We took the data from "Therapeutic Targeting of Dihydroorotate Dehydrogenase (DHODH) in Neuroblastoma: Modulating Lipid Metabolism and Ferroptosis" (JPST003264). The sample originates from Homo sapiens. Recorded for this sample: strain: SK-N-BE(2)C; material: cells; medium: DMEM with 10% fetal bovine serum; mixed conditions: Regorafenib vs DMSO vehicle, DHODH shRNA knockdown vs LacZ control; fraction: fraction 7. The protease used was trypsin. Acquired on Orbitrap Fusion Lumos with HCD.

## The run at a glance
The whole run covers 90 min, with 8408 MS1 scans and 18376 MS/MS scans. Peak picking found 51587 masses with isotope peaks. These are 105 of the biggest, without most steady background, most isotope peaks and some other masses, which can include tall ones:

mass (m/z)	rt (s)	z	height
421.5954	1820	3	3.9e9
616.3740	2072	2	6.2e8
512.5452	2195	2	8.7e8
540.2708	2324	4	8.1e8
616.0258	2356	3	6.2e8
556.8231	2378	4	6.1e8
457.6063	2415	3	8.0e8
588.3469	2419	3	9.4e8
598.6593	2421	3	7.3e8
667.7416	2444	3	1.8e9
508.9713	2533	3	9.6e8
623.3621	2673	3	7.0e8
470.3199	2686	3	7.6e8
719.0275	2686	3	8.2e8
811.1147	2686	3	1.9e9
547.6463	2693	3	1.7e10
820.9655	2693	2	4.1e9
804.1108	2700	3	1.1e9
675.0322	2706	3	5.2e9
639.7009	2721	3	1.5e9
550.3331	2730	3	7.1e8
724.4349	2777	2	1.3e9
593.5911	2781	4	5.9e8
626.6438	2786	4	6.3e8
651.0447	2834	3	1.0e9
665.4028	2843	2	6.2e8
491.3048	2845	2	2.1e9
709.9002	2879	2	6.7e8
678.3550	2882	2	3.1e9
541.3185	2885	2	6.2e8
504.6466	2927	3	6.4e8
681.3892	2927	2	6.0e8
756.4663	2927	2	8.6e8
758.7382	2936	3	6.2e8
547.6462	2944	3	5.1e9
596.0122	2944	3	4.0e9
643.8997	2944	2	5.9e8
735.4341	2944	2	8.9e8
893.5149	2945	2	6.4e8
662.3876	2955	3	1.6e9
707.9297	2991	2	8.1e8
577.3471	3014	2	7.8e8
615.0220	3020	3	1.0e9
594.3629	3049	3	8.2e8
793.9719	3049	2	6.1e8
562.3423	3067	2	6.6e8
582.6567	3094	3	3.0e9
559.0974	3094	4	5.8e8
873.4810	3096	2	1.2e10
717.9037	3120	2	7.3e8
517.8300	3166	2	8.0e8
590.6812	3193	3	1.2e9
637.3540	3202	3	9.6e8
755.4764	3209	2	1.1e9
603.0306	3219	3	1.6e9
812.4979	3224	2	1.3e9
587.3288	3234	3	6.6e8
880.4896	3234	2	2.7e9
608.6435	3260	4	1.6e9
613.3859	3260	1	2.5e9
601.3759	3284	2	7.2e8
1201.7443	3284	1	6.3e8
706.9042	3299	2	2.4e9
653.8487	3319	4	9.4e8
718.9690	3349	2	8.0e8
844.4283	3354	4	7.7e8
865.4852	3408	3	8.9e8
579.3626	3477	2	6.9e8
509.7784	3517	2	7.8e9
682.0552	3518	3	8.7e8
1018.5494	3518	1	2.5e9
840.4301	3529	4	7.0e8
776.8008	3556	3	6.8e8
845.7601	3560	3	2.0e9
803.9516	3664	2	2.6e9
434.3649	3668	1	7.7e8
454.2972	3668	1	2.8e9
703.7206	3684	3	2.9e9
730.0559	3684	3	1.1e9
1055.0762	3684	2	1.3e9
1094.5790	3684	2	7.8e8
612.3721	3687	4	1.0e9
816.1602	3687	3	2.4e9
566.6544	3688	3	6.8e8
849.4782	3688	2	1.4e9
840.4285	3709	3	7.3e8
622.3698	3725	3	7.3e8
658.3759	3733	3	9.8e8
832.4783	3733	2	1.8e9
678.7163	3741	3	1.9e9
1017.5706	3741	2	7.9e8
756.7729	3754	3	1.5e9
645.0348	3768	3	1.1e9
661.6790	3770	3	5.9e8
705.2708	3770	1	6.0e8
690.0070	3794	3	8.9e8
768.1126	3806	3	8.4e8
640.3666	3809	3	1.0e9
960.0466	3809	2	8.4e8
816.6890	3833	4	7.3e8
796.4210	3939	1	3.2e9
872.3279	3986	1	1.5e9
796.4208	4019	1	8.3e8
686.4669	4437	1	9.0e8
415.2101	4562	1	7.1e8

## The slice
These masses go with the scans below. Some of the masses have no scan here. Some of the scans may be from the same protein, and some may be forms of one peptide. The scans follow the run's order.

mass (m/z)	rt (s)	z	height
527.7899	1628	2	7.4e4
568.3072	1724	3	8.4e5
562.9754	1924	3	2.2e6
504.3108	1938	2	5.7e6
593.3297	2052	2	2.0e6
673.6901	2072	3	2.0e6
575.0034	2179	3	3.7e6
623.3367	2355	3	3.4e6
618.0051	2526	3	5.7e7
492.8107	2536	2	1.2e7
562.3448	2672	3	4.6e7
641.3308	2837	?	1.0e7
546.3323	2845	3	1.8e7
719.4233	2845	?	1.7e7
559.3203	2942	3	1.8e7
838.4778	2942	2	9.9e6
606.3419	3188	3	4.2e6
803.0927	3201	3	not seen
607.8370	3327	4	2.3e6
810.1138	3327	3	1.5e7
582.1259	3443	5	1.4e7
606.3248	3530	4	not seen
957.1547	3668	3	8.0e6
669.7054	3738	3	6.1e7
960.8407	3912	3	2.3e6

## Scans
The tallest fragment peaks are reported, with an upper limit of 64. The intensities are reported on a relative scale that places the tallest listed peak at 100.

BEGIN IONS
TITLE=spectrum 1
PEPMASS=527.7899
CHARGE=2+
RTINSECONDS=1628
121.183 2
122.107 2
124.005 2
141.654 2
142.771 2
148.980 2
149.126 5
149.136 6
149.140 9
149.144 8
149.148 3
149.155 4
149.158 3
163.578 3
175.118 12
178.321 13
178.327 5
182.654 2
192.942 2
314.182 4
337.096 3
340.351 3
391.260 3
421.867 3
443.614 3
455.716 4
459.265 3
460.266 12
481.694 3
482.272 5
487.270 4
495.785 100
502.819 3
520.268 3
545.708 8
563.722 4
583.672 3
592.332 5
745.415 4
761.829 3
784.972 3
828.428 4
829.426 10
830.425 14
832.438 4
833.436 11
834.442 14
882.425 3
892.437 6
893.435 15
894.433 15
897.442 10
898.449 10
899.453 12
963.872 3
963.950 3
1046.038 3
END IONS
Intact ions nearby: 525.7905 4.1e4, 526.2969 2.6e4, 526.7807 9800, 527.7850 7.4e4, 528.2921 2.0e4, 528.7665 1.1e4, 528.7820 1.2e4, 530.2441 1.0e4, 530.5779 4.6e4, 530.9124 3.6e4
Best hit: unknown

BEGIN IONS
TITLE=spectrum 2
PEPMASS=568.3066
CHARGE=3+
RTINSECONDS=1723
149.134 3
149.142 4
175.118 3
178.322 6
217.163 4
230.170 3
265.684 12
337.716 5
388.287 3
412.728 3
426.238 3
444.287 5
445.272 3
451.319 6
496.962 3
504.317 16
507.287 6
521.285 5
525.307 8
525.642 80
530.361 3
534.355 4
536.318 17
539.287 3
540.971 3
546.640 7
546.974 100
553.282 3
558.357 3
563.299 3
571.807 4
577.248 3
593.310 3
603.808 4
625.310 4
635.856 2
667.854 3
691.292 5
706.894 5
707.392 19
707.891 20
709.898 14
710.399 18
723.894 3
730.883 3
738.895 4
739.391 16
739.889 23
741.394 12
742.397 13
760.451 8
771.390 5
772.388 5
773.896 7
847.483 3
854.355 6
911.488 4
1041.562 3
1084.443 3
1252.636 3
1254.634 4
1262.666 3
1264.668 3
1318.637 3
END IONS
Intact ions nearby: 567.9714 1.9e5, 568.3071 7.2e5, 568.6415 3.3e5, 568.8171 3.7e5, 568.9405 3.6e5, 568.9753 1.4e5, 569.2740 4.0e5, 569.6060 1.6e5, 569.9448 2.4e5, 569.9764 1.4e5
Best hit: [+304.2071]-RPM[+15.9949]SSPEM[+15.9949]K[+304.2071] (0.90)
Fragment annotation: y1 (451.319) | y4^2+ (412.728) | y5 (911.488) | b2 (558.357) | b7^2+ (553.282) | y2-CH4SO (534.355) | y4-CH4SO (760.451) | y5-CH4SO (847.483) | b7-CH4SO (1041.562) | p-CH4SO^3+ (546.974)

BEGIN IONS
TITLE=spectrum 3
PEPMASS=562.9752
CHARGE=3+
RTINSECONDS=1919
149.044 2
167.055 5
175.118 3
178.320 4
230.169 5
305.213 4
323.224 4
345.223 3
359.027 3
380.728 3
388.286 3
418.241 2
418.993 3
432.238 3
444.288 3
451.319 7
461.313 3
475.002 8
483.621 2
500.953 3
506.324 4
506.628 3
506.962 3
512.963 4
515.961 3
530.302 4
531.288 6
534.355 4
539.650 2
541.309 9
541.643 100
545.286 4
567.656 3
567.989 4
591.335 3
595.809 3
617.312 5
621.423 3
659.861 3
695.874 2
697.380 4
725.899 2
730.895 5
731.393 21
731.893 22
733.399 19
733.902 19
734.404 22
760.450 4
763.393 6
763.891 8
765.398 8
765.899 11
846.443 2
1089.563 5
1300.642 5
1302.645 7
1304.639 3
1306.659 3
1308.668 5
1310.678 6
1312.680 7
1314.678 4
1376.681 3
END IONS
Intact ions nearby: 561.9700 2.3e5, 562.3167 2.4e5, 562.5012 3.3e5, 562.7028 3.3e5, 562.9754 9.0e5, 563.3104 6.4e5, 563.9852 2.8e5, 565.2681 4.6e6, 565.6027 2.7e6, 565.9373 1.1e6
Best hit: [+304.2071]-RPMSSPEM[+15.9949]K[+304.2071] (0.90)
Fragment annotation: y1 (451.319) | b1 (461.313) | b5^2+ (432.238) | b7 (1089.563) | b7^2+ (545.286) | y2-CH4SO (534.355) | y4-CH4SO (760.450) | b5-NH3 (846.443) | p-CH4SO^3+ (541.643) | tag ion (305.213)

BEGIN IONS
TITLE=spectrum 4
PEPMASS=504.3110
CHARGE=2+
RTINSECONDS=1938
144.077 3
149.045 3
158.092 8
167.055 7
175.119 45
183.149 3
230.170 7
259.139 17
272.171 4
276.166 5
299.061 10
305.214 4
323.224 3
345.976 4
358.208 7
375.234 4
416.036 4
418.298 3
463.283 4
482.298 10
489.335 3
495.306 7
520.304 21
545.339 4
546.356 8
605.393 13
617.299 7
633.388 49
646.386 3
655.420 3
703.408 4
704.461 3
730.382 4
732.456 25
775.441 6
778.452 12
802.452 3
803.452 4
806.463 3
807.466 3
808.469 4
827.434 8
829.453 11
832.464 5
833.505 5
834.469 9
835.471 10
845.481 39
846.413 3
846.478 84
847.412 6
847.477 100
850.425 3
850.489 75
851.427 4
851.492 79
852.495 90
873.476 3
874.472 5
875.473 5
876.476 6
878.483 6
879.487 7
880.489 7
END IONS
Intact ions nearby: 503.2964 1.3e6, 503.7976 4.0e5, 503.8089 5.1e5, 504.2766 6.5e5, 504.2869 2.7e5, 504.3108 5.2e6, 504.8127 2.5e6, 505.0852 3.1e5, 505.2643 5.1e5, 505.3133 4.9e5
Best hit: [+304.2071]-GTGIVTR (0.99)
Fragment annotation: y1 (175.119) | y2 (276.166) | y3 (375.234) | y5 (545.339) | y6 (646.386) | b2 (463.283) | b3 (520.304) | b4 (633.388) | b5 (732.456) | b6 (833.505) | y1-NH3 (158.092) | y2-NH3 (259.139) | y3-NH3 (358.208) | a4 (605.393) | a5 (704.461) | p-H2O^2+ (495.306) | tag ion (305.214)
Looks chimeric with: [+304.2071]-IAGHPLAQNER, 3+, precursor 503.95. Ions: b2 (489.335) | b3 (546.356) | y5 (617.299) | y6 (730.382) | y7 (827.434)

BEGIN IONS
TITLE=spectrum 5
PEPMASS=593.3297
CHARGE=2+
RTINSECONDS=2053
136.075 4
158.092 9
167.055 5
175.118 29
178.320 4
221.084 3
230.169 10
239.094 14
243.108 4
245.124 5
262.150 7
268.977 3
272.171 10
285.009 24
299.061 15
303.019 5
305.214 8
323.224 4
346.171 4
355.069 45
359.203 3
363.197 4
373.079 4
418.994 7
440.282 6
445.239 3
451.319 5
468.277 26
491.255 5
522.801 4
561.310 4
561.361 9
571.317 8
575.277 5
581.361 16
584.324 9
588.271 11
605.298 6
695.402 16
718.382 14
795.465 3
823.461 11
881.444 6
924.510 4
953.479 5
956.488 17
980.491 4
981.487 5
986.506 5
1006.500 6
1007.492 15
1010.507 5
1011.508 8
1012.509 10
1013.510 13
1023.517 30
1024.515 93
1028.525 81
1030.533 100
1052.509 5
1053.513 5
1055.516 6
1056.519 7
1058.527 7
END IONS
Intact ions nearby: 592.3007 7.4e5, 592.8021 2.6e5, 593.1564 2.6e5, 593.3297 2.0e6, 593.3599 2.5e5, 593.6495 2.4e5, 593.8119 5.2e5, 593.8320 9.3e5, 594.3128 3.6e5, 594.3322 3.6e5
Best hit: [+304.2071]-YLNQTSR (0.99)
Fragment annotation: y1 (175.118) | y2 (262.150) | y3 (363.197) | y4 (491.255) | y5 (605.298) | y6 (718.382) | b1 (468.277) | b2 (581.361) | b3 (695.402) | b4 (823.461) | b5 (924.510) | y1-NH3 (158.092) | y2-NH3 (245.124) | y3-NH3 (346.171) | y5-NH3 (588.271) | a1 (440.282) | a4 (795.465) | p-H2O^2+ (584.324) | imm. Y (136.075) | tag ion (305.214)

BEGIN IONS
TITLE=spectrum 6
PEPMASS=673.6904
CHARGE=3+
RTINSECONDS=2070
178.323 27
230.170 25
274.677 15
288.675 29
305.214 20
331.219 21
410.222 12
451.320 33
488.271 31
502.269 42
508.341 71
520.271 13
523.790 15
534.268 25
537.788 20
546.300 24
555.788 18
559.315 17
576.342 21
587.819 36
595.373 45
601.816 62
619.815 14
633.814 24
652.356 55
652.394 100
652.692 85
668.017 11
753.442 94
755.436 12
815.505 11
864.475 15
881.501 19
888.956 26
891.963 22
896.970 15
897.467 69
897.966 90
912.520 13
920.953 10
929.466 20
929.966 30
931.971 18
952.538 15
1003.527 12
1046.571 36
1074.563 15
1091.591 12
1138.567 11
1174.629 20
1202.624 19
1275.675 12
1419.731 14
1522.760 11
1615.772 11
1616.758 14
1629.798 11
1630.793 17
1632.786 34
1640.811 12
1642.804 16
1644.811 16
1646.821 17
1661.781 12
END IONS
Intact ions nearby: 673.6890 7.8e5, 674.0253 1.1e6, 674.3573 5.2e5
Best hit: [+304.2071]-RDLM[+15.9949]AC[+57.0215]AQTGSGK[+304.2071] (0.99)
Fragment annotation: y1 (451.320) | y2 (508.341) | y3 (595.373) | y4 (652.394) | y5 (753.442) | y6 (881.501) | y7 (952.538) | b2 (576.342) | b2^2+ (288.675) | b6^2+ (534.268) | b7 (1138.567) | b8^2+ (633.814) | y6-NH3 (864.475) | b2-NH3 (559.315) | b4-NH3^2+ (410.222) | b6-CH4SO (1003.527) | b7-CH4SO (1074.563) | b8-CH4SO (1202.624) | p-CH4SO^3+ (652.356) | p-NH3^3+ (668.017) | tag ion (305.214) | p-CH4SO^3+ M+1 (652.692)

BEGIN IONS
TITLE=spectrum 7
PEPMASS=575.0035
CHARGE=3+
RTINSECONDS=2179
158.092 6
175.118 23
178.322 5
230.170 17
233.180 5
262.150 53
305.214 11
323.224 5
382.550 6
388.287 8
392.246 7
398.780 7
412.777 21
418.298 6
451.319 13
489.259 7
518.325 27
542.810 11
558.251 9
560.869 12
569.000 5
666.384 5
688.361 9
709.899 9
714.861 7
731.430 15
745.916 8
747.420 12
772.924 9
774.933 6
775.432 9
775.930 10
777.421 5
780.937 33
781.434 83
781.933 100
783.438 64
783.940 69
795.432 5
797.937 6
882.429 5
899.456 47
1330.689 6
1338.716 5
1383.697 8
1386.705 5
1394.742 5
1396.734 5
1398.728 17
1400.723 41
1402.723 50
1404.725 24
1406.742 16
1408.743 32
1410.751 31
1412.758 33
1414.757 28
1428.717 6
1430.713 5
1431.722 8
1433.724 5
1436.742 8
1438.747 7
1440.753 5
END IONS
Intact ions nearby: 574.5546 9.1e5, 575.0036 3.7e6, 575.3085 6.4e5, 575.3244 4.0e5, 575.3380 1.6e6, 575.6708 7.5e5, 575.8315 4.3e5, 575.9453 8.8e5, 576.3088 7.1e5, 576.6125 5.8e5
Best hit: [+304.2071]-SK[+304.2071]PNLPSESR (0.99)
Fragment annotation: y1 (175.118) | y2 (262.150) | y6 (688.361) | y8 (899.456) | y9^2+ (666.384) | b1 (392.246) | b2^2+ (412.777) | b4^2+ (518.325) | b8^2+ (731.430) | y1-NH3 (158.092) | y5-NH3 (558.251) | y8-NH3 (882.429) | p-H2O^3+ (569.000) | tag ion (305.214)

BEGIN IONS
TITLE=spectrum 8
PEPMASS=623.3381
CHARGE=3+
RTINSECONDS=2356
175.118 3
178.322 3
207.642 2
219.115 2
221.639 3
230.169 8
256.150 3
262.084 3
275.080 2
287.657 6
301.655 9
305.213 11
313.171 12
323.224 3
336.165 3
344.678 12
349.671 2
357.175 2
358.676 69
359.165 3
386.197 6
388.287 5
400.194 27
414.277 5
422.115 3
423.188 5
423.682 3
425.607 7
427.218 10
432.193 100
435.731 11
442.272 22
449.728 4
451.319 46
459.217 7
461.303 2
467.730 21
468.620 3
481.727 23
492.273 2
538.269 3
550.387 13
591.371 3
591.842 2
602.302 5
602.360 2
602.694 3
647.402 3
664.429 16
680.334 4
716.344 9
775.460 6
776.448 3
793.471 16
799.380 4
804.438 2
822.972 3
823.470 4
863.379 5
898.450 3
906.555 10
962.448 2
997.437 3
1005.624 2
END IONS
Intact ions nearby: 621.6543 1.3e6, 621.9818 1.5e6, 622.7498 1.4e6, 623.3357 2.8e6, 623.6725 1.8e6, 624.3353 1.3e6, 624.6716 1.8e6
Best hit: [+304.2071]-HC[+57.0215]NM[+15.9949]VLENVK[+304.2071] (0.99)
Fragment annotation: y1 (451.319) | y2 (550.387) | y3 (664.429) | y4 (793.471) | y5 (906.555) | y6 (1005.624) | b1 (442.272) | b1^2+ (221.639) | b2 (602.302) | b2^2+ (301.655) | b3 (716.344) | b3^2+ (358.676) | b4 (863.379) | b4^2+ (432.193) | b5 (962.448) | b5^2+ (481.727) | b6^2+ (538.269) | y3-NH3 (647.402) | y4-H2O (775.460) | y4-NH3 (776.448) | b3-H2O^2+ (349.671) | b4-CH4SO (799.380) | b4-H2O^2+ (423.188) | b4-NH3^2+ (423.682) | b5-CH4SO (898.450) | a1 (414.277) | internal-NM[+15.9949] (262.084) | internal-C[+57.0215]N (275.080) | internal-LEN (357.175) | internal-C[+57.0215]NM[+15.9949] (422.115) | tag ion (305.213)

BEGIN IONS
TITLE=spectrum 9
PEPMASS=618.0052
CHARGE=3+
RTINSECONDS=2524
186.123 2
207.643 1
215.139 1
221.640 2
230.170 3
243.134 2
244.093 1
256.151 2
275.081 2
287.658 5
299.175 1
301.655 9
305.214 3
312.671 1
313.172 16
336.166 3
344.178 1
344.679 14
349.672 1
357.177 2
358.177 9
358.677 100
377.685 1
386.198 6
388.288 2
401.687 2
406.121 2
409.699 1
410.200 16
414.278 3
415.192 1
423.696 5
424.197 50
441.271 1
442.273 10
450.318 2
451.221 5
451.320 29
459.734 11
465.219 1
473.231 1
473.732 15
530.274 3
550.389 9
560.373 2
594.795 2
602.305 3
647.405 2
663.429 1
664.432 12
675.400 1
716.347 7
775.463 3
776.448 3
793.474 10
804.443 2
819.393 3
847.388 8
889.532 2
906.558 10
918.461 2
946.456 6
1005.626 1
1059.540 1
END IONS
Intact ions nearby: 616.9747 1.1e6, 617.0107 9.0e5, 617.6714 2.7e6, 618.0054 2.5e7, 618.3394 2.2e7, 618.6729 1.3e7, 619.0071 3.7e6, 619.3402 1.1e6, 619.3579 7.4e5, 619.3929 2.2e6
Relative to scan 8, the neutral mass is about 16.00 Da lighter. Shared peaks include scan 8's b3, b3^2+, y1, y2, y3, y4, y5 and y6. Moved by the same mass, divided by the ion's charge: that scan's b4 to 847.388, b4^2+ to 424.197, b5 to 946.456, b5^2+ to 473.732, b6^2+ to 530.274.
Best hit: [+304.2071]-HC[+57.0215]NMVLENVK[+304.2071] (0.99)
Fragment annotation: y1 (451.320) | y2 (550.389) | y3 (664.432) | y4 (793.474) | y5 (906.558) | y6 (1005.626) | b1 (442.273) | b1^2+ (221.640) | b2 (602.305) | b2^2+ (301.655) | b3 (716.347) | b3^2+ (358.677) | b4 (847.388) | b4^2+ (424.197) | b5 (946.456) | b5^2+ (473.732) | b6 (1059.540) | b6^2+ (530.274) | b7^2+ (594.795) | y3-NH3 (647.405) | y4-H2O (775.463) | y4-NH3 (776.448) | y5-NH3 (889.532) | b3-H2O^2+ (349.672) | b4-H2O^2+ (415.192) | b5-NH3^2+ (465.219) | a1 (414.278) | a4 (819.393) | a5 (918.461) | internal-LE-CO (215.139) | internal-LE (243.134) | internal-EN (244.093) | internal-C[+57.0215]N (275.081) | internal-LEN (357.177) | internal-C[+57.0215]NM (406.121) | tag ion (305.214)

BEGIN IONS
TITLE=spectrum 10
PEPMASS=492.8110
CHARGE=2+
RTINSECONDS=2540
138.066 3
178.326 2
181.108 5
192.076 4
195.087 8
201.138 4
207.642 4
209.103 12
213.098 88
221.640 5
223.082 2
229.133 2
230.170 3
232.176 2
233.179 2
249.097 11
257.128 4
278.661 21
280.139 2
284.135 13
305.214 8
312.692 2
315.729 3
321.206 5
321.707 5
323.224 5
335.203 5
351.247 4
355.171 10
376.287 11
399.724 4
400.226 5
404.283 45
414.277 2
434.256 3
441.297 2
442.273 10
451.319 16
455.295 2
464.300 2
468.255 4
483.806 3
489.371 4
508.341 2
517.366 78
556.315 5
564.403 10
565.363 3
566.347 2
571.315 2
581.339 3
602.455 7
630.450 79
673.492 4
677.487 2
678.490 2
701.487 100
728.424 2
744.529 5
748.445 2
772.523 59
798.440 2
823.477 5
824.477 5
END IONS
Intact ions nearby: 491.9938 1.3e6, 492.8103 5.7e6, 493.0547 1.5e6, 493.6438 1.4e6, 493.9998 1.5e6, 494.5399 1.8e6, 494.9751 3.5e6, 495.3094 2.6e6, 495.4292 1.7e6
Best hit: [+304.2071]-VLIAAHG (0.99)
Fragment annotation: y2 (213.098) | y3 (284.135) | y4 (355.171) | y5 (468.255) | y6 (581.339) | b1 (404.283) | b2 (517.366) | b3 (630.450) | b4 (701.487) | b5 (772.523) | b6^2+ (455.295) | y2-H2O (195.087) | a1 (376.287) | a2 (489.371) | a3 (602.455) | a4 (673.492) | a5 (744.529) | p-H2O^2+ (483.806) | internal-AH-CO (181.108) | internal-AH (209.103) | internal-AAH (280.139) | tag ion (305.214)

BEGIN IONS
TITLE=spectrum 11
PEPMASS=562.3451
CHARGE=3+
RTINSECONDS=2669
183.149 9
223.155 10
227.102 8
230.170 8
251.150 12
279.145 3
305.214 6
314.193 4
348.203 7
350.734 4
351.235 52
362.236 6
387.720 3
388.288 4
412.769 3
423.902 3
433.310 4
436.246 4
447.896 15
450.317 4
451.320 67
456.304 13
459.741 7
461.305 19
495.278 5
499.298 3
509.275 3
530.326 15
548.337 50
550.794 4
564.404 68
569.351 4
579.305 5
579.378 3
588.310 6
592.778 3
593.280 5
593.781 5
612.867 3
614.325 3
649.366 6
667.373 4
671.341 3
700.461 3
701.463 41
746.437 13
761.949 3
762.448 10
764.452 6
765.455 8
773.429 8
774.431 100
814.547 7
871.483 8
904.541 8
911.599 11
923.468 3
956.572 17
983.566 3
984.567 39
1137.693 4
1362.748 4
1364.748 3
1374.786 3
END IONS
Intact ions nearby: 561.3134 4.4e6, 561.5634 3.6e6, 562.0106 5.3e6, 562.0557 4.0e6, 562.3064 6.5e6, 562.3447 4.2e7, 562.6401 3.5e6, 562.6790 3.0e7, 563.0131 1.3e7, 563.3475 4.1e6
Best hit: [+304.2071]-GVSPEPIHLK[+304.2071] (0.99)
Fragment annotation: y1 (451.320) | y2 (564.404) | y3 (701.463) | y3^2+ (351.235) | y4 (814.547) | y5 (911.599) | y5^2+ (456.304) | y7 (1137.693) | y7^2+ (569.351) | y8^2+ (612.867) | b1 (362.236) | b2 (461.305) | b3 (548.337) | b5 (774.431) | b6 (871.483) | b7 (984.567) | b3-H2O (530.326) | a2 (433.310) | a5 (746.437) | a7 (956.572) | internal-IH-CO (223.155) | internal-PE (227.102) | internal-IH (251.150) | internal-PIH (348.203) | tag ion (305.214)

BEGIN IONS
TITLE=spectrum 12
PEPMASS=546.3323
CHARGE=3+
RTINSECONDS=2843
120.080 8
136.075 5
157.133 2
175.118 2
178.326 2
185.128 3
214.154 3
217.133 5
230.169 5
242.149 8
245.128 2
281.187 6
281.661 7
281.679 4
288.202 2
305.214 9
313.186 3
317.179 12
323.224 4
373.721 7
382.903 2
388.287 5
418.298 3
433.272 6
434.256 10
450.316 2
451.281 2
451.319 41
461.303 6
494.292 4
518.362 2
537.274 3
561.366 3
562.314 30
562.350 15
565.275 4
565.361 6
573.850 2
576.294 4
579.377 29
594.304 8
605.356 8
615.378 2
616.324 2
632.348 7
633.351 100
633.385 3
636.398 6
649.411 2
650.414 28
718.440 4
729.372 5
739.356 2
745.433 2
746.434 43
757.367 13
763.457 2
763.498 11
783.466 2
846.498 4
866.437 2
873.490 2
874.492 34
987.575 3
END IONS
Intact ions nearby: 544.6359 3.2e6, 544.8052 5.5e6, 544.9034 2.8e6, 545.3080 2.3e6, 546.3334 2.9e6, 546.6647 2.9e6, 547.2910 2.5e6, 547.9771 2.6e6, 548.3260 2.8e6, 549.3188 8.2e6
Best hit: [+304.2071]-EQALQLAQK[+304.2071] (0.99)
Fragment annotation: y1 (451.319) | y2 (579.377) | y3 (650.414) | y4 (763.498) | b1 (434.256) | b2 (562.314) | b3 (633.351) | b4 (746.434) | b5 (874.492) | b6 (987.575) | y2-H2O (561.366) | y2-NH3 (562.350) | y2-NH3^2+ (281.679) | y3-NH3 (633.385) | b3-NH3 (616.324) | a3 (605.356) | a4 (718.440) | a5 (846.498) | internal-AL-CO (157.133) | internal-AL (185.128) | internal-LQ-CO (214.154) | internal-LQ (242.149) | internal-QAL (313.186) | tag ion (305.214)

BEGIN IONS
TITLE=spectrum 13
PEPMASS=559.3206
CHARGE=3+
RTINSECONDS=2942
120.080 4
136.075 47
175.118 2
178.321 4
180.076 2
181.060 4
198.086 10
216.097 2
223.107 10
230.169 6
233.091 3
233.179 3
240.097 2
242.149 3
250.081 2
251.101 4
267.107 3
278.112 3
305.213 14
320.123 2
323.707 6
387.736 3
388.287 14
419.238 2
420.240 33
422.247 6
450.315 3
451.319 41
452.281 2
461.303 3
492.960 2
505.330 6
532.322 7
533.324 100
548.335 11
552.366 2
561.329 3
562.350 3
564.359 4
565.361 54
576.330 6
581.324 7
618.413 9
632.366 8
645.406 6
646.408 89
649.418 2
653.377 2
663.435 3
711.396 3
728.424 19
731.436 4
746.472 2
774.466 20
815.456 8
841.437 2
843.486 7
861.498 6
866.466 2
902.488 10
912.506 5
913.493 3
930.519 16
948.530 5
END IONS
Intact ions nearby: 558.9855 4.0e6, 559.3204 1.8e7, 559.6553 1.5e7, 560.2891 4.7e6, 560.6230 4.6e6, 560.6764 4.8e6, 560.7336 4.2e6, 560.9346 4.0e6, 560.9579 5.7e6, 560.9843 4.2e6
Best hit: [+304.2071]-DLLQSSYNK[+304.2071] (0.99)
Fragment annotation: y1 (451.319) | y2 (565.361) | y3 (728.424) | y4 (815.456) | y5 (902.488) | b1 (420.240) | b2 (533.324) | b3 (646.408) | b4 (774.466) | b5 (861.498) | b6 (948.530) | y2-NH3 (548.335) | y3-NH3 (711.396) | b5-H2O (843.486) | b6-H2O (930.519) | a2 (505.330) | a3 (618.413) | a4 (746.472) | internal-QS-H2O (198.086) | internal-QS (216.097) | internal-SY-CO (223.107) | internal-SY-H2O (233.091) | internal-LQ (242.149) | internal-SY (251.101) | internal-YN (278.112) | imm. Y (136.075) | tag ion (305.213)

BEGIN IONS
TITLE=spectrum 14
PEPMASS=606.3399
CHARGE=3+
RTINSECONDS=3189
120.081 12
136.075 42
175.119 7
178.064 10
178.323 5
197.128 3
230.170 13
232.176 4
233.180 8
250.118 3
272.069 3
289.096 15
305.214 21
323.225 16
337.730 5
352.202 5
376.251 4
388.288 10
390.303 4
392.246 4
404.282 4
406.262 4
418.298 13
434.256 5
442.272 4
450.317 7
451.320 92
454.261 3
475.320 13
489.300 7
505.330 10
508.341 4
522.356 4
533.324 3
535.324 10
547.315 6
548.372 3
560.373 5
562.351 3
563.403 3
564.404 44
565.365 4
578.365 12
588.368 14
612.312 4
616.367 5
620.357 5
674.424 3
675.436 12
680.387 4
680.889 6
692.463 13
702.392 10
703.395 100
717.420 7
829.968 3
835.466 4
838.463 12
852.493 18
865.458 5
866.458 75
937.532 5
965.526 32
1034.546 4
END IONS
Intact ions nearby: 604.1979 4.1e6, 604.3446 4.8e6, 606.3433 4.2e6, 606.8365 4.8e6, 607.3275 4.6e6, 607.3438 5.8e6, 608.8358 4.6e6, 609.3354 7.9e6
Best hit: [+304.2071]-PSVDYVC[+57.0215]QLK[+304.2071] (0.99)
Fragment annotation: y1 (451.320) | y2 (564.404) | y3 (692.463) | y4 (852.493) | b2 (489.300) | b3 (588.368) | b4 (703.395) | b5 (866.458) | b6 (965.526) | y3-NH3 (675.436) | y4-NH3 (835.466) | a3 (560.373) | a5 (838.463) | a6 (937.532) | internal-C[+57.0215]Q (289.096) | imm. Y (136.075) | tag ion (305.214)

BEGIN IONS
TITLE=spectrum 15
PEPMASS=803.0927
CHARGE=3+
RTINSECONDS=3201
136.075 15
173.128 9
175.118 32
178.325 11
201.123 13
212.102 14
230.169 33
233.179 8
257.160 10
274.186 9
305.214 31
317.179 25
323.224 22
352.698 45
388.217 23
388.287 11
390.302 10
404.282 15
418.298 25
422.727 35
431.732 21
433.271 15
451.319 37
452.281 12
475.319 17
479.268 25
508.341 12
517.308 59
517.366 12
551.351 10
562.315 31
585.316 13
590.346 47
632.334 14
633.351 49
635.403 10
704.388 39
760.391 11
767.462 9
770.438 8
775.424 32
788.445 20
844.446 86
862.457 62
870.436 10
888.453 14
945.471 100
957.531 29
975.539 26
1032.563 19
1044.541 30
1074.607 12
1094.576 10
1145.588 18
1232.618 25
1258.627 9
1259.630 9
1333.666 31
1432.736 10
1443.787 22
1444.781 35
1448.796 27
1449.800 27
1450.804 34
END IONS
Best hit: [+304.2071]-QEAAASLVTSTVGQQN[+0.9840]GSVVR (0.99)
Fragment annotation: y1 (175.118) | y2 (274.186) | y5 (517.308) | y6 (632.334) | y7 (760.391) | y8 (888.453) | y9 (945.471) | y10 (1044.541) | y11 (1145.588) | y12 (1232.618) | y13 (1333.666) | y14 (1432.736) | b1 (433.271) | b2 (562.315) | b3 (633.351) | b4 (704.388) | b5 (775.424) | b6 (862.457) | b7 (975.539) | b8 (1074.607) | y2-NH3 (257.160) | y8-H2O (870.436) | b6-H2O (844.446) | b7-H2O (957.531) | b12-H2O (1444.781) | internal-SL-CO (173.128) | internal-SL (201.123) | tag ion (305.214)

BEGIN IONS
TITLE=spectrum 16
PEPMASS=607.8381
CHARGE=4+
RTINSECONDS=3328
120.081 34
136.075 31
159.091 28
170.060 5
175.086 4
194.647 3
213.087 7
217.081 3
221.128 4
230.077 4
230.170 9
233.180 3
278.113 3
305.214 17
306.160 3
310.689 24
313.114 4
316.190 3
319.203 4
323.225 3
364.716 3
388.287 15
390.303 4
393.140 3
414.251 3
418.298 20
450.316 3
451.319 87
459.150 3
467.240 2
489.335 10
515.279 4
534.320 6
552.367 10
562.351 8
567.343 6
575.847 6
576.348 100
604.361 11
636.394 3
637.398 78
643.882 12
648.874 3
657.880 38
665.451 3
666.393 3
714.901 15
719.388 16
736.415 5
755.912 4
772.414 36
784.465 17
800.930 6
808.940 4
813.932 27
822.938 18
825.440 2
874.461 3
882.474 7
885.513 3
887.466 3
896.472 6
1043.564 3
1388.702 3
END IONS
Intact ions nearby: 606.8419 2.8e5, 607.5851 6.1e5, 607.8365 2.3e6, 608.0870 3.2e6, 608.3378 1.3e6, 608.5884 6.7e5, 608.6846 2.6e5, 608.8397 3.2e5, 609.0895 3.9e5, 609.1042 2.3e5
Best hit: [+304.2071]-IADDK[+304.2071]YNDTFWK[+304.2071] (0.99)
Fragment annotation: y1 (451.319) | y2 (637.398) | y2^2+ (319.203) | y3 (784.465) | y4 (885.513) | b1 (418.298) | b2 (489.335) | b3 (604.361) | b4 (719.388) | b5^2+ (576.348) | b6^2+ (657.880) | b7^2+ (714.901) | b8^2+ (772.414) | b9^2+ (822.938) | b10^2+ (896.472) | y2-NH3^2+ (310.689) | b5-H2O^2+ (567.343) | b6-H2O^2+ (648.874) | b9-H2O^2+ (813.932) | b10-H2O^2+ (887.466) | a1 (390.303) | internal-DT (217.081) | internal-ND (230.077) | internal-YN (278.113) | internal-YND (393.140) | internal-DK[+304.2071]YN (825.440) | imm. F (120.081) | imm. Y (136.075) | imm. W (159.091) | tag ion (305.214)

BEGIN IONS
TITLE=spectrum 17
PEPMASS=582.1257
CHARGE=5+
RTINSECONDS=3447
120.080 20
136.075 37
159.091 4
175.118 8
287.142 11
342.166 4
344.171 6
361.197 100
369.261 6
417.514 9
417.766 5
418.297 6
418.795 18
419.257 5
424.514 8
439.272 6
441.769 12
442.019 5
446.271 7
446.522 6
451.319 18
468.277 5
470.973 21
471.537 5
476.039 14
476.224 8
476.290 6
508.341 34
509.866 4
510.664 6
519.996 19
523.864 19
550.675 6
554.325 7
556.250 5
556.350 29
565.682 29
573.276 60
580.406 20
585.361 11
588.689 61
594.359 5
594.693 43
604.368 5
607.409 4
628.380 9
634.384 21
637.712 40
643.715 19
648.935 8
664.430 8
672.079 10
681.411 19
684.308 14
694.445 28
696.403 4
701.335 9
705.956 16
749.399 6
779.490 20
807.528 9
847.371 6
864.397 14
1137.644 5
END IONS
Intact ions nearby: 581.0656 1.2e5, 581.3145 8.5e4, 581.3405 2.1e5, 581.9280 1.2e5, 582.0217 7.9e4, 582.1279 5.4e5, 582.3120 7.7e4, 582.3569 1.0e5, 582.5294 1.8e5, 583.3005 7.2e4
Best hit: [+304.2071]-K[+304.2071]VPLLHNFHSFLYQPDWR as its M+1 isotope (0.99)
Fragment annotation: y1 (175.118) | y2 (361.197) | y3 (476.224) | y4 (573.276) | y4^2+ (287.142) | y5 (701.335) | y6 (864.397) | b1^2+ (369.261) | b2^2+ (418.795) | b4^2+ (523.864) | b5^2+ (580.406) | b6^2+ (648.935) | b7^2+ (705.956) | b7^3+ (470.973) | b8^2+ (779.490) | b8^3+ (519.996) | b9^3+ (565.682) | b10^3+ (594.693) | b11^3+ (643.715) | b12^3+ (681.411) | y2-NH3 (344.171) | y4-NH3 (556.250) | y5-NH3 (684.308) | y5-H2O^2+ (342.166) | y6-NH3 (847.371) | imm. F (120.080) | imm. Y (136.075) | imm. W (159.091)

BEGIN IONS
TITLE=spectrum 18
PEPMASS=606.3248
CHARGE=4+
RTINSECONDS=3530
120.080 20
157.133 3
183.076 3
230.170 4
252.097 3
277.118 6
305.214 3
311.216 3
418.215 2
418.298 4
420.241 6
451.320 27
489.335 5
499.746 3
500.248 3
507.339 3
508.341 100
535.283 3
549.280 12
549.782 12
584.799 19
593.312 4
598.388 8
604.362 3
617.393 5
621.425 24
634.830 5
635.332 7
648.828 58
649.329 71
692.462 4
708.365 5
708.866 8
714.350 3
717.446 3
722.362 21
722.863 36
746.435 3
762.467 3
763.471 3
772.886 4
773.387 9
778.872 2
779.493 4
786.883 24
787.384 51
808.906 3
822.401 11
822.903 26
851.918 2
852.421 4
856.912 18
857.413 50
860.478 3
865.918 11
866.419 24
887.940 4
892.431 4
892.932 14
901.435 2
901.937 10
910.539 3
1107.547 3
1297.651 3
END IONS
Best hit: [+304.2071]-DSGRDYVAQFEASALGK[+304.2071] (0.99)
Fragment annotation: y1 (451.320) | y2 (508.341) | y3 (621.425) | y3^2+ (311.216) | y4 (692.462) | y5 (779.493) | b1 (420.241) | b5^2+ (418.215) | b6^2+ (499.746) | b7^2+ (549.280) | b8^2+ (584.799) | b9^2+ (648.828) | b10^2+ (722.362) | b11^2+ (786.883) | b12^2+ (822.401) | b13^2+ (865.918) | b14^2+ (901.435) | y5-NH3 (762.467) | b13-H2O^2+ (856.912) | b14-H2O^2+ (892.431) | b14-NH3^2+ (892.932) | internal-FE (277.118) | imm. F (120.080) | tag ion (305.214) | b6^2+ M+1 (500.248) | b7^2+ M+1 (549.782) | b9^2+ M+1 (649.329) | b10^2+ M+1 (722.863)

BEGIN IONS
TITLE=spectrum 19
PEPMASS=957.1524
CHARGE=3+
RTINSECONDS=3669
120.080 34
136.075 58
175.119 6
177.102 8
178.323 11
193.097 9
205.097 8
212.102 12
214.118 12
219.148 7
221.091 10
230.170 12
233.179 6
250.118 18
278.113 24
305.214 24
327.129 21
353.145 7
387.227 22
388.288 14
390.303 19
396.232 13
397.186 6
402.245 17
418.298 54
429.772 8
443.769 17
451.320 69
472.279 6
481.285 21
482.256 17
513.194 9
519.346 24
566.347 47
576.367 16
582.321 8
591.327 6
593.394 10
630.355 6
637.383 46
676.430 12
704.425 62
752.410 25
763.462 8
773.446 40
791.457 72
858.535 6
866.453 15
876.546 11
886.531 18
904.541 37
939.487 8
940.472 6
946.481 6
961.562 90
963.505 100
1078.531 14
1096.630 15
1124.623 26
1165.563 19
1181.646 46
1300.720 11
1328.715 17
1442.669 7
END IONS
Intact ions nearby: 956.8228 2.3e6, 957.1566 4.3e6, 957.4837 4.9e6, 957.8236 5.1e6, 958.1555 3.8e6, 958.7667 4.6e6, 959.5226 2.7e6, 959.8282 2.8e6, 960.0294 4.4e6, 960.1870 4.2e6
Best hit: [+304.2071]-ITGQSLGYGFVNYSDPNDADK[+304.2071] (0.99)
Fragment annotation: y1 (451.320) | y2 (566.347) | y3 (637.383) | y4 (752.410) | y5 (866.453) | y6 (963.505) | y6^2+ (482.256) | y7 (1078.531) | y8 (1165.563) | y10 (1442.669) | b1 (418.298) | b2 (519.346) | b3 (576.367) | b4 (704.425) | b5 (791.457) | b6 (904.541) | b7 (961.562) | b8 (1124.623) | b9 (1181.646) | b10 (1328.715) | y6-NH3 (946.481) | b5-H2O (773.446) | b6-H2O (886.531) | a1 (390.303) | a4 (676.430) | a5 (763.462) | a6 (876.546) | a8 (1096.630) | a10 (1300.720) | internal-GF-CO (177.102) | internal-GY-CO (193.097) | internal-GF (205.097) | internal-PN (212.102) | internal-VN (214.118) | internal-GY (221.091) | internal-NY-CO (250.118) | internal-NY (278.113) | internal-DPN (327.129) | internal-PNDAD (513.194) | imm. F (120.080) | imm. Y (136.075) | tag ion (305.214)

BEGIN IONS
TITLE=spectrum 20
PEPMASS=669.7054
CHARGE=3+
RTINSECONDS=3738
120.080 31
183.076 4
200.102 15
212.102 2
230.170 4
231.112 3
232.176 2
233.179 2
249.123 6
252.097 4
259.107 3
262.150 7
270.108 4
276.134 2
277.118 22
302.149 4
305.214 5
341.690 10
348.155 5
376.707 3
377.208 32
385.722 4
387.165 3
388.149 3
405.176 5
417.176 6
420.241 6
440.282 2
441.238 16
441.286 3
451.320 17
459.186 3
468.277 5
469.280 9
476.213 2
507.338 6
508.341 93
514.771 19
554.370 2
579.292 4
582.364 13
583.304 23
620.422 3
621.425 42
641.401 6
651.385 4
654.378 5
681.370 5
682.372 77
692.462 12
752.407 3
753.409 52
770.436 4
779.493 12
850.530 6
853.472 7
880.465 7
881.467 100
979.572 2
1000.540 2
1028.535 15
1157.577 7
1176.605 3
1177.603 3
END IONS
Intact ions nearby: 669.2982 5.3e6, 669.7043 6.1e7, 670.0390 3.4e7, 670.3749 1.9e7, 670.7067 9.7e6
Against scan 18, the neutral mass is about 415.18 Da lighter. The peaks in common include that scan's b1, y1, y2, y3, y4 and y5.
Best hit: [+304.2071]-DYVAQFEASALGK[+304.2071] (0.99)
Fragment annotation: y1 (451.320) | y2 (508.341) | y3 (621.425) | y4 (692.462) | y5 (779.493) | y6 (850.530) | y7 (979.572) | b1 (420.241) | b2 (583.304) | b3 (682.372) | b4 (753.409) | b5 (881.467) | b6 (1028.535) | b7 (1157.577) | a3 (654.378) | a5 (853.472) | a6 (1000.540) | internal-AQ (200.102) | internal-FE-CO (249.123) | internal-FE-H2O (259.107) | internal-QF (276.134) | internal-FE (277.118) | internal-FEA (348.155) | internal-QFE-H2O (387.165) | internal-QFE (405.176) | internal-AQFE (476.213) | imm. F (120.080) | tag ion (305.214)

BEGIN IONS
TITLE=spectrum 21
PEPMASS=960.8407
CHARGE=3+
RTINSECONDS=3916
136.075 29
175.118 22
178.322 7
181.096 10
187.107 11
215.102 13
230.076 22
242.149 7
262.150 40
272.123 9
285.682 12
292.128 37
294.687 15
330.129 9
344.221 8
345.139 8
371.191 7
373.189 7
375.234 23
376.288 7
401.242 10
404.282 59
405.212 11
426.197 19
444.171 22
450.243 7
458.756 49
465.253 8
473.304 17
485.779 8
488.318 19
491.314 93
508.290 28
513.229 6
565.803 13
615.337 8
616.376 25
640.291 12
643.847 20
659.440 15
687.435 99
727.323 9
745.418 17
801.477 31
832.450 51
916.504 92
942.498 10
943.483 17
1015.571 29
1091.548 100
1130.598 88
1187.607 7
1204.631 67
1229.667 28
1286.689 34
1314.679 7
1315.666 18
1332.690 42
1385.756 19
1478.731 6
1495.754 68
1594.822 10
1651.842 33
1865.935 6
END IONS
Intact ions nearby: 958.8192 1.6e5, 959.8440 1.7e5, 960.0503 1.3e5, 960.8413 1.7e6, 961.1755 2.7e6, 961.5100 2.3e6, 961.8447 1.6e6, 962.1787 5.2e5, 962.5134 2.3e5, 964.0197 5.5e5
Best hit: [+304.2071]-VSPVNDVDVGVYQLMQSEQLLSR (0.99)
Fragment annotation: y1 (175.118) | y2 (262.150) | y3 (375.234) | y4 (488.318) | y5 (616.376) | y6 (745.418) | y7 (832.450) | y9 (1091.548) | y10 (1204.631) | y11 (1332.690) | y12 (1495.754) | y13 (1594.822) | y14 (1651.842) | y16 (1865.935) | b1 (404.282) | b2 (491.314) | b4 (687.435) | b5 (801.477) | b6 (916.504) | b7 (1015.571) | b8 (1130.598) | b9 (1229.667) | b10 (1286.689) | b11 (1385.756) | y8-H2O (942.498) | y8-NH3 (943.483) | y10-NH3 (1187.607) | y11-H2O (1314.679) | y11-NH3 (1315.666) | y12-NH3 (1478.731) | b2-H2O (473.304) | a1 (376.288) | a4 (659.440) | internal-DV-CO (187.107) | internal-DV (215.102) | internal-ND (230.076) | internal-QL (242.149) | internal-DVG (272.123) | internal-YQ (292.128) | internal-DVD (330.129) | internal-QSE (345.139) | internal-EQL (371.191) | internal-QLM (373.189) | internal-YQL (405.212) | internal-PVND (426.197) | internal-NDVD (444.171) | internal-PVNDVD (640.291) | imm. Y (136.075)

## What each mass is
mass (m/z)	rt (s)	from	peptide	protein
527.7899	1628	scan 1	no label	-
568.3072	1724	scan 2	[+304.2071]-RPM[+15.9949]SSPEM[+15.9949]K[+304.2071]	HCFC1
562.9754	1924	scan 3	[+304.2071]-RPMSSPEM[+15.9949]K[+304.2071]	HCFC1
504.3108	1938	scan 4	[+304.2071]-GTGIVTR	DNM1L
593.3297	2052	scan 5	[+304.2071]-YLNQTSR	FDFT1
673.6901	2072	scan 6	[+304.2071]-RDLM[+15.9949]AC[+57.0215]AQTGSGK[+304.2071]	DDX3X (or a close relative)
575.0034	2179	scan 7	[+304.2071]-SK[+304.2071]PNLPSESR	SRSF4
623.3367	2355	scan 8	[+304.2071]-HC[+57.0215]NM[+15.9949]VLENVK[+304.2071]	SNRPD2
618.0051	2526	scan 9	[+304.2071]-HC[+57.0215]NMVLENVK[+304.2071]	SNRPD2
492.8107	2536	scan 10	[+304.2071]-VLIAAHG	PGAM1 (or a close relative)
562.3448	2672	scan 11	[+304.2071]-GVSPEPIHLK[+304.2071]	DNM1L
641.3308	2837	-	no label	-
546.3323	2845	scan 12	[+304.2071]-EQALQLAQK[+304.2071]	SUCLA2
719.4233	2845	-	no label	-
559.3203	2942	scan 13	[+304.2071]-DLLQSSYNK[+304.2071]	DAP3
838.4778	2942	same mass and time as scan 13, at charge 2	[+304.2071]-DLLQSSYNK[+304.2071]	DAP3
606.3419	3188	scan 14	[+304.2071]-PSVDYVC[+57.0215]QLK[+304.2071]	LANCL1
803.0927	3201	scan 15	[+304.2071]-QEAAASLVTSTVGQQN[+0.9840]GSVVR	HCFC1
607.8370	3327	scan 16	[+304.2071]-IADDK[+304.2071]YNDTFWK[+304.2071]	HSP90B1
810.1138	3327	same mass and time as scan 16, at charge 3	[+304.2071]-IADDK[+304.2071]YNDTFWK[+304.2071]	HSP90B1
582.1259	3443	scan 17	[+304.2071]-K[+304.2071]VPLLHNFHSFLYQPDWR as its M+1 isotope	FDFT1
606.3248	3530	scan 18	[+304.2071]-DSGRDYVAQFEASALGK[+304.2071]	APOA1 of Bos taurus, a contaminant
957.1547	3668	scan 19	[+304.2071]-ITGQSLGYGFVNYSDPNDADK[+304.2071]	ELAVL3
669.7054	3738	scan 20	[+304.2071]-DYVAQFEASALGK[+304.2071]	APOA1 of Bos taurus, a contaminant
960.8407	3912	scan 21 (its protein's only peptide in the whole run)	[+304.2071]-VSPVNDVDVGVYQLMQSEQLLSR	CHMP7 (rests on one peptide)

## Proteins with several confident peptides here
- Scans 2, 3 and 15: 2 peptides of Host cell factor 1 (HCFC1, P51610). These scans cover residues 1053-1073 and 2016-2024 of its 2035 residues.
- Scans 4 and 11: 2 peptides of Dynamin-1-like protein (DNM1L, O00429). These scans cover residues 54-60 and 124-133 of its 736 residues.
- Scans 5 and 17: 2 peptides of Squalene synthase (FDFT1, P37268). These scans cover residues 46-52 and 93-110 of its 417 residues.
- Scans 18 and 20: 2 peptides of Apolipoprotein A-I (APOA1, P15497, Bos taurus), a common contaminant. These scans cover residues 47-63 of its 265 residues.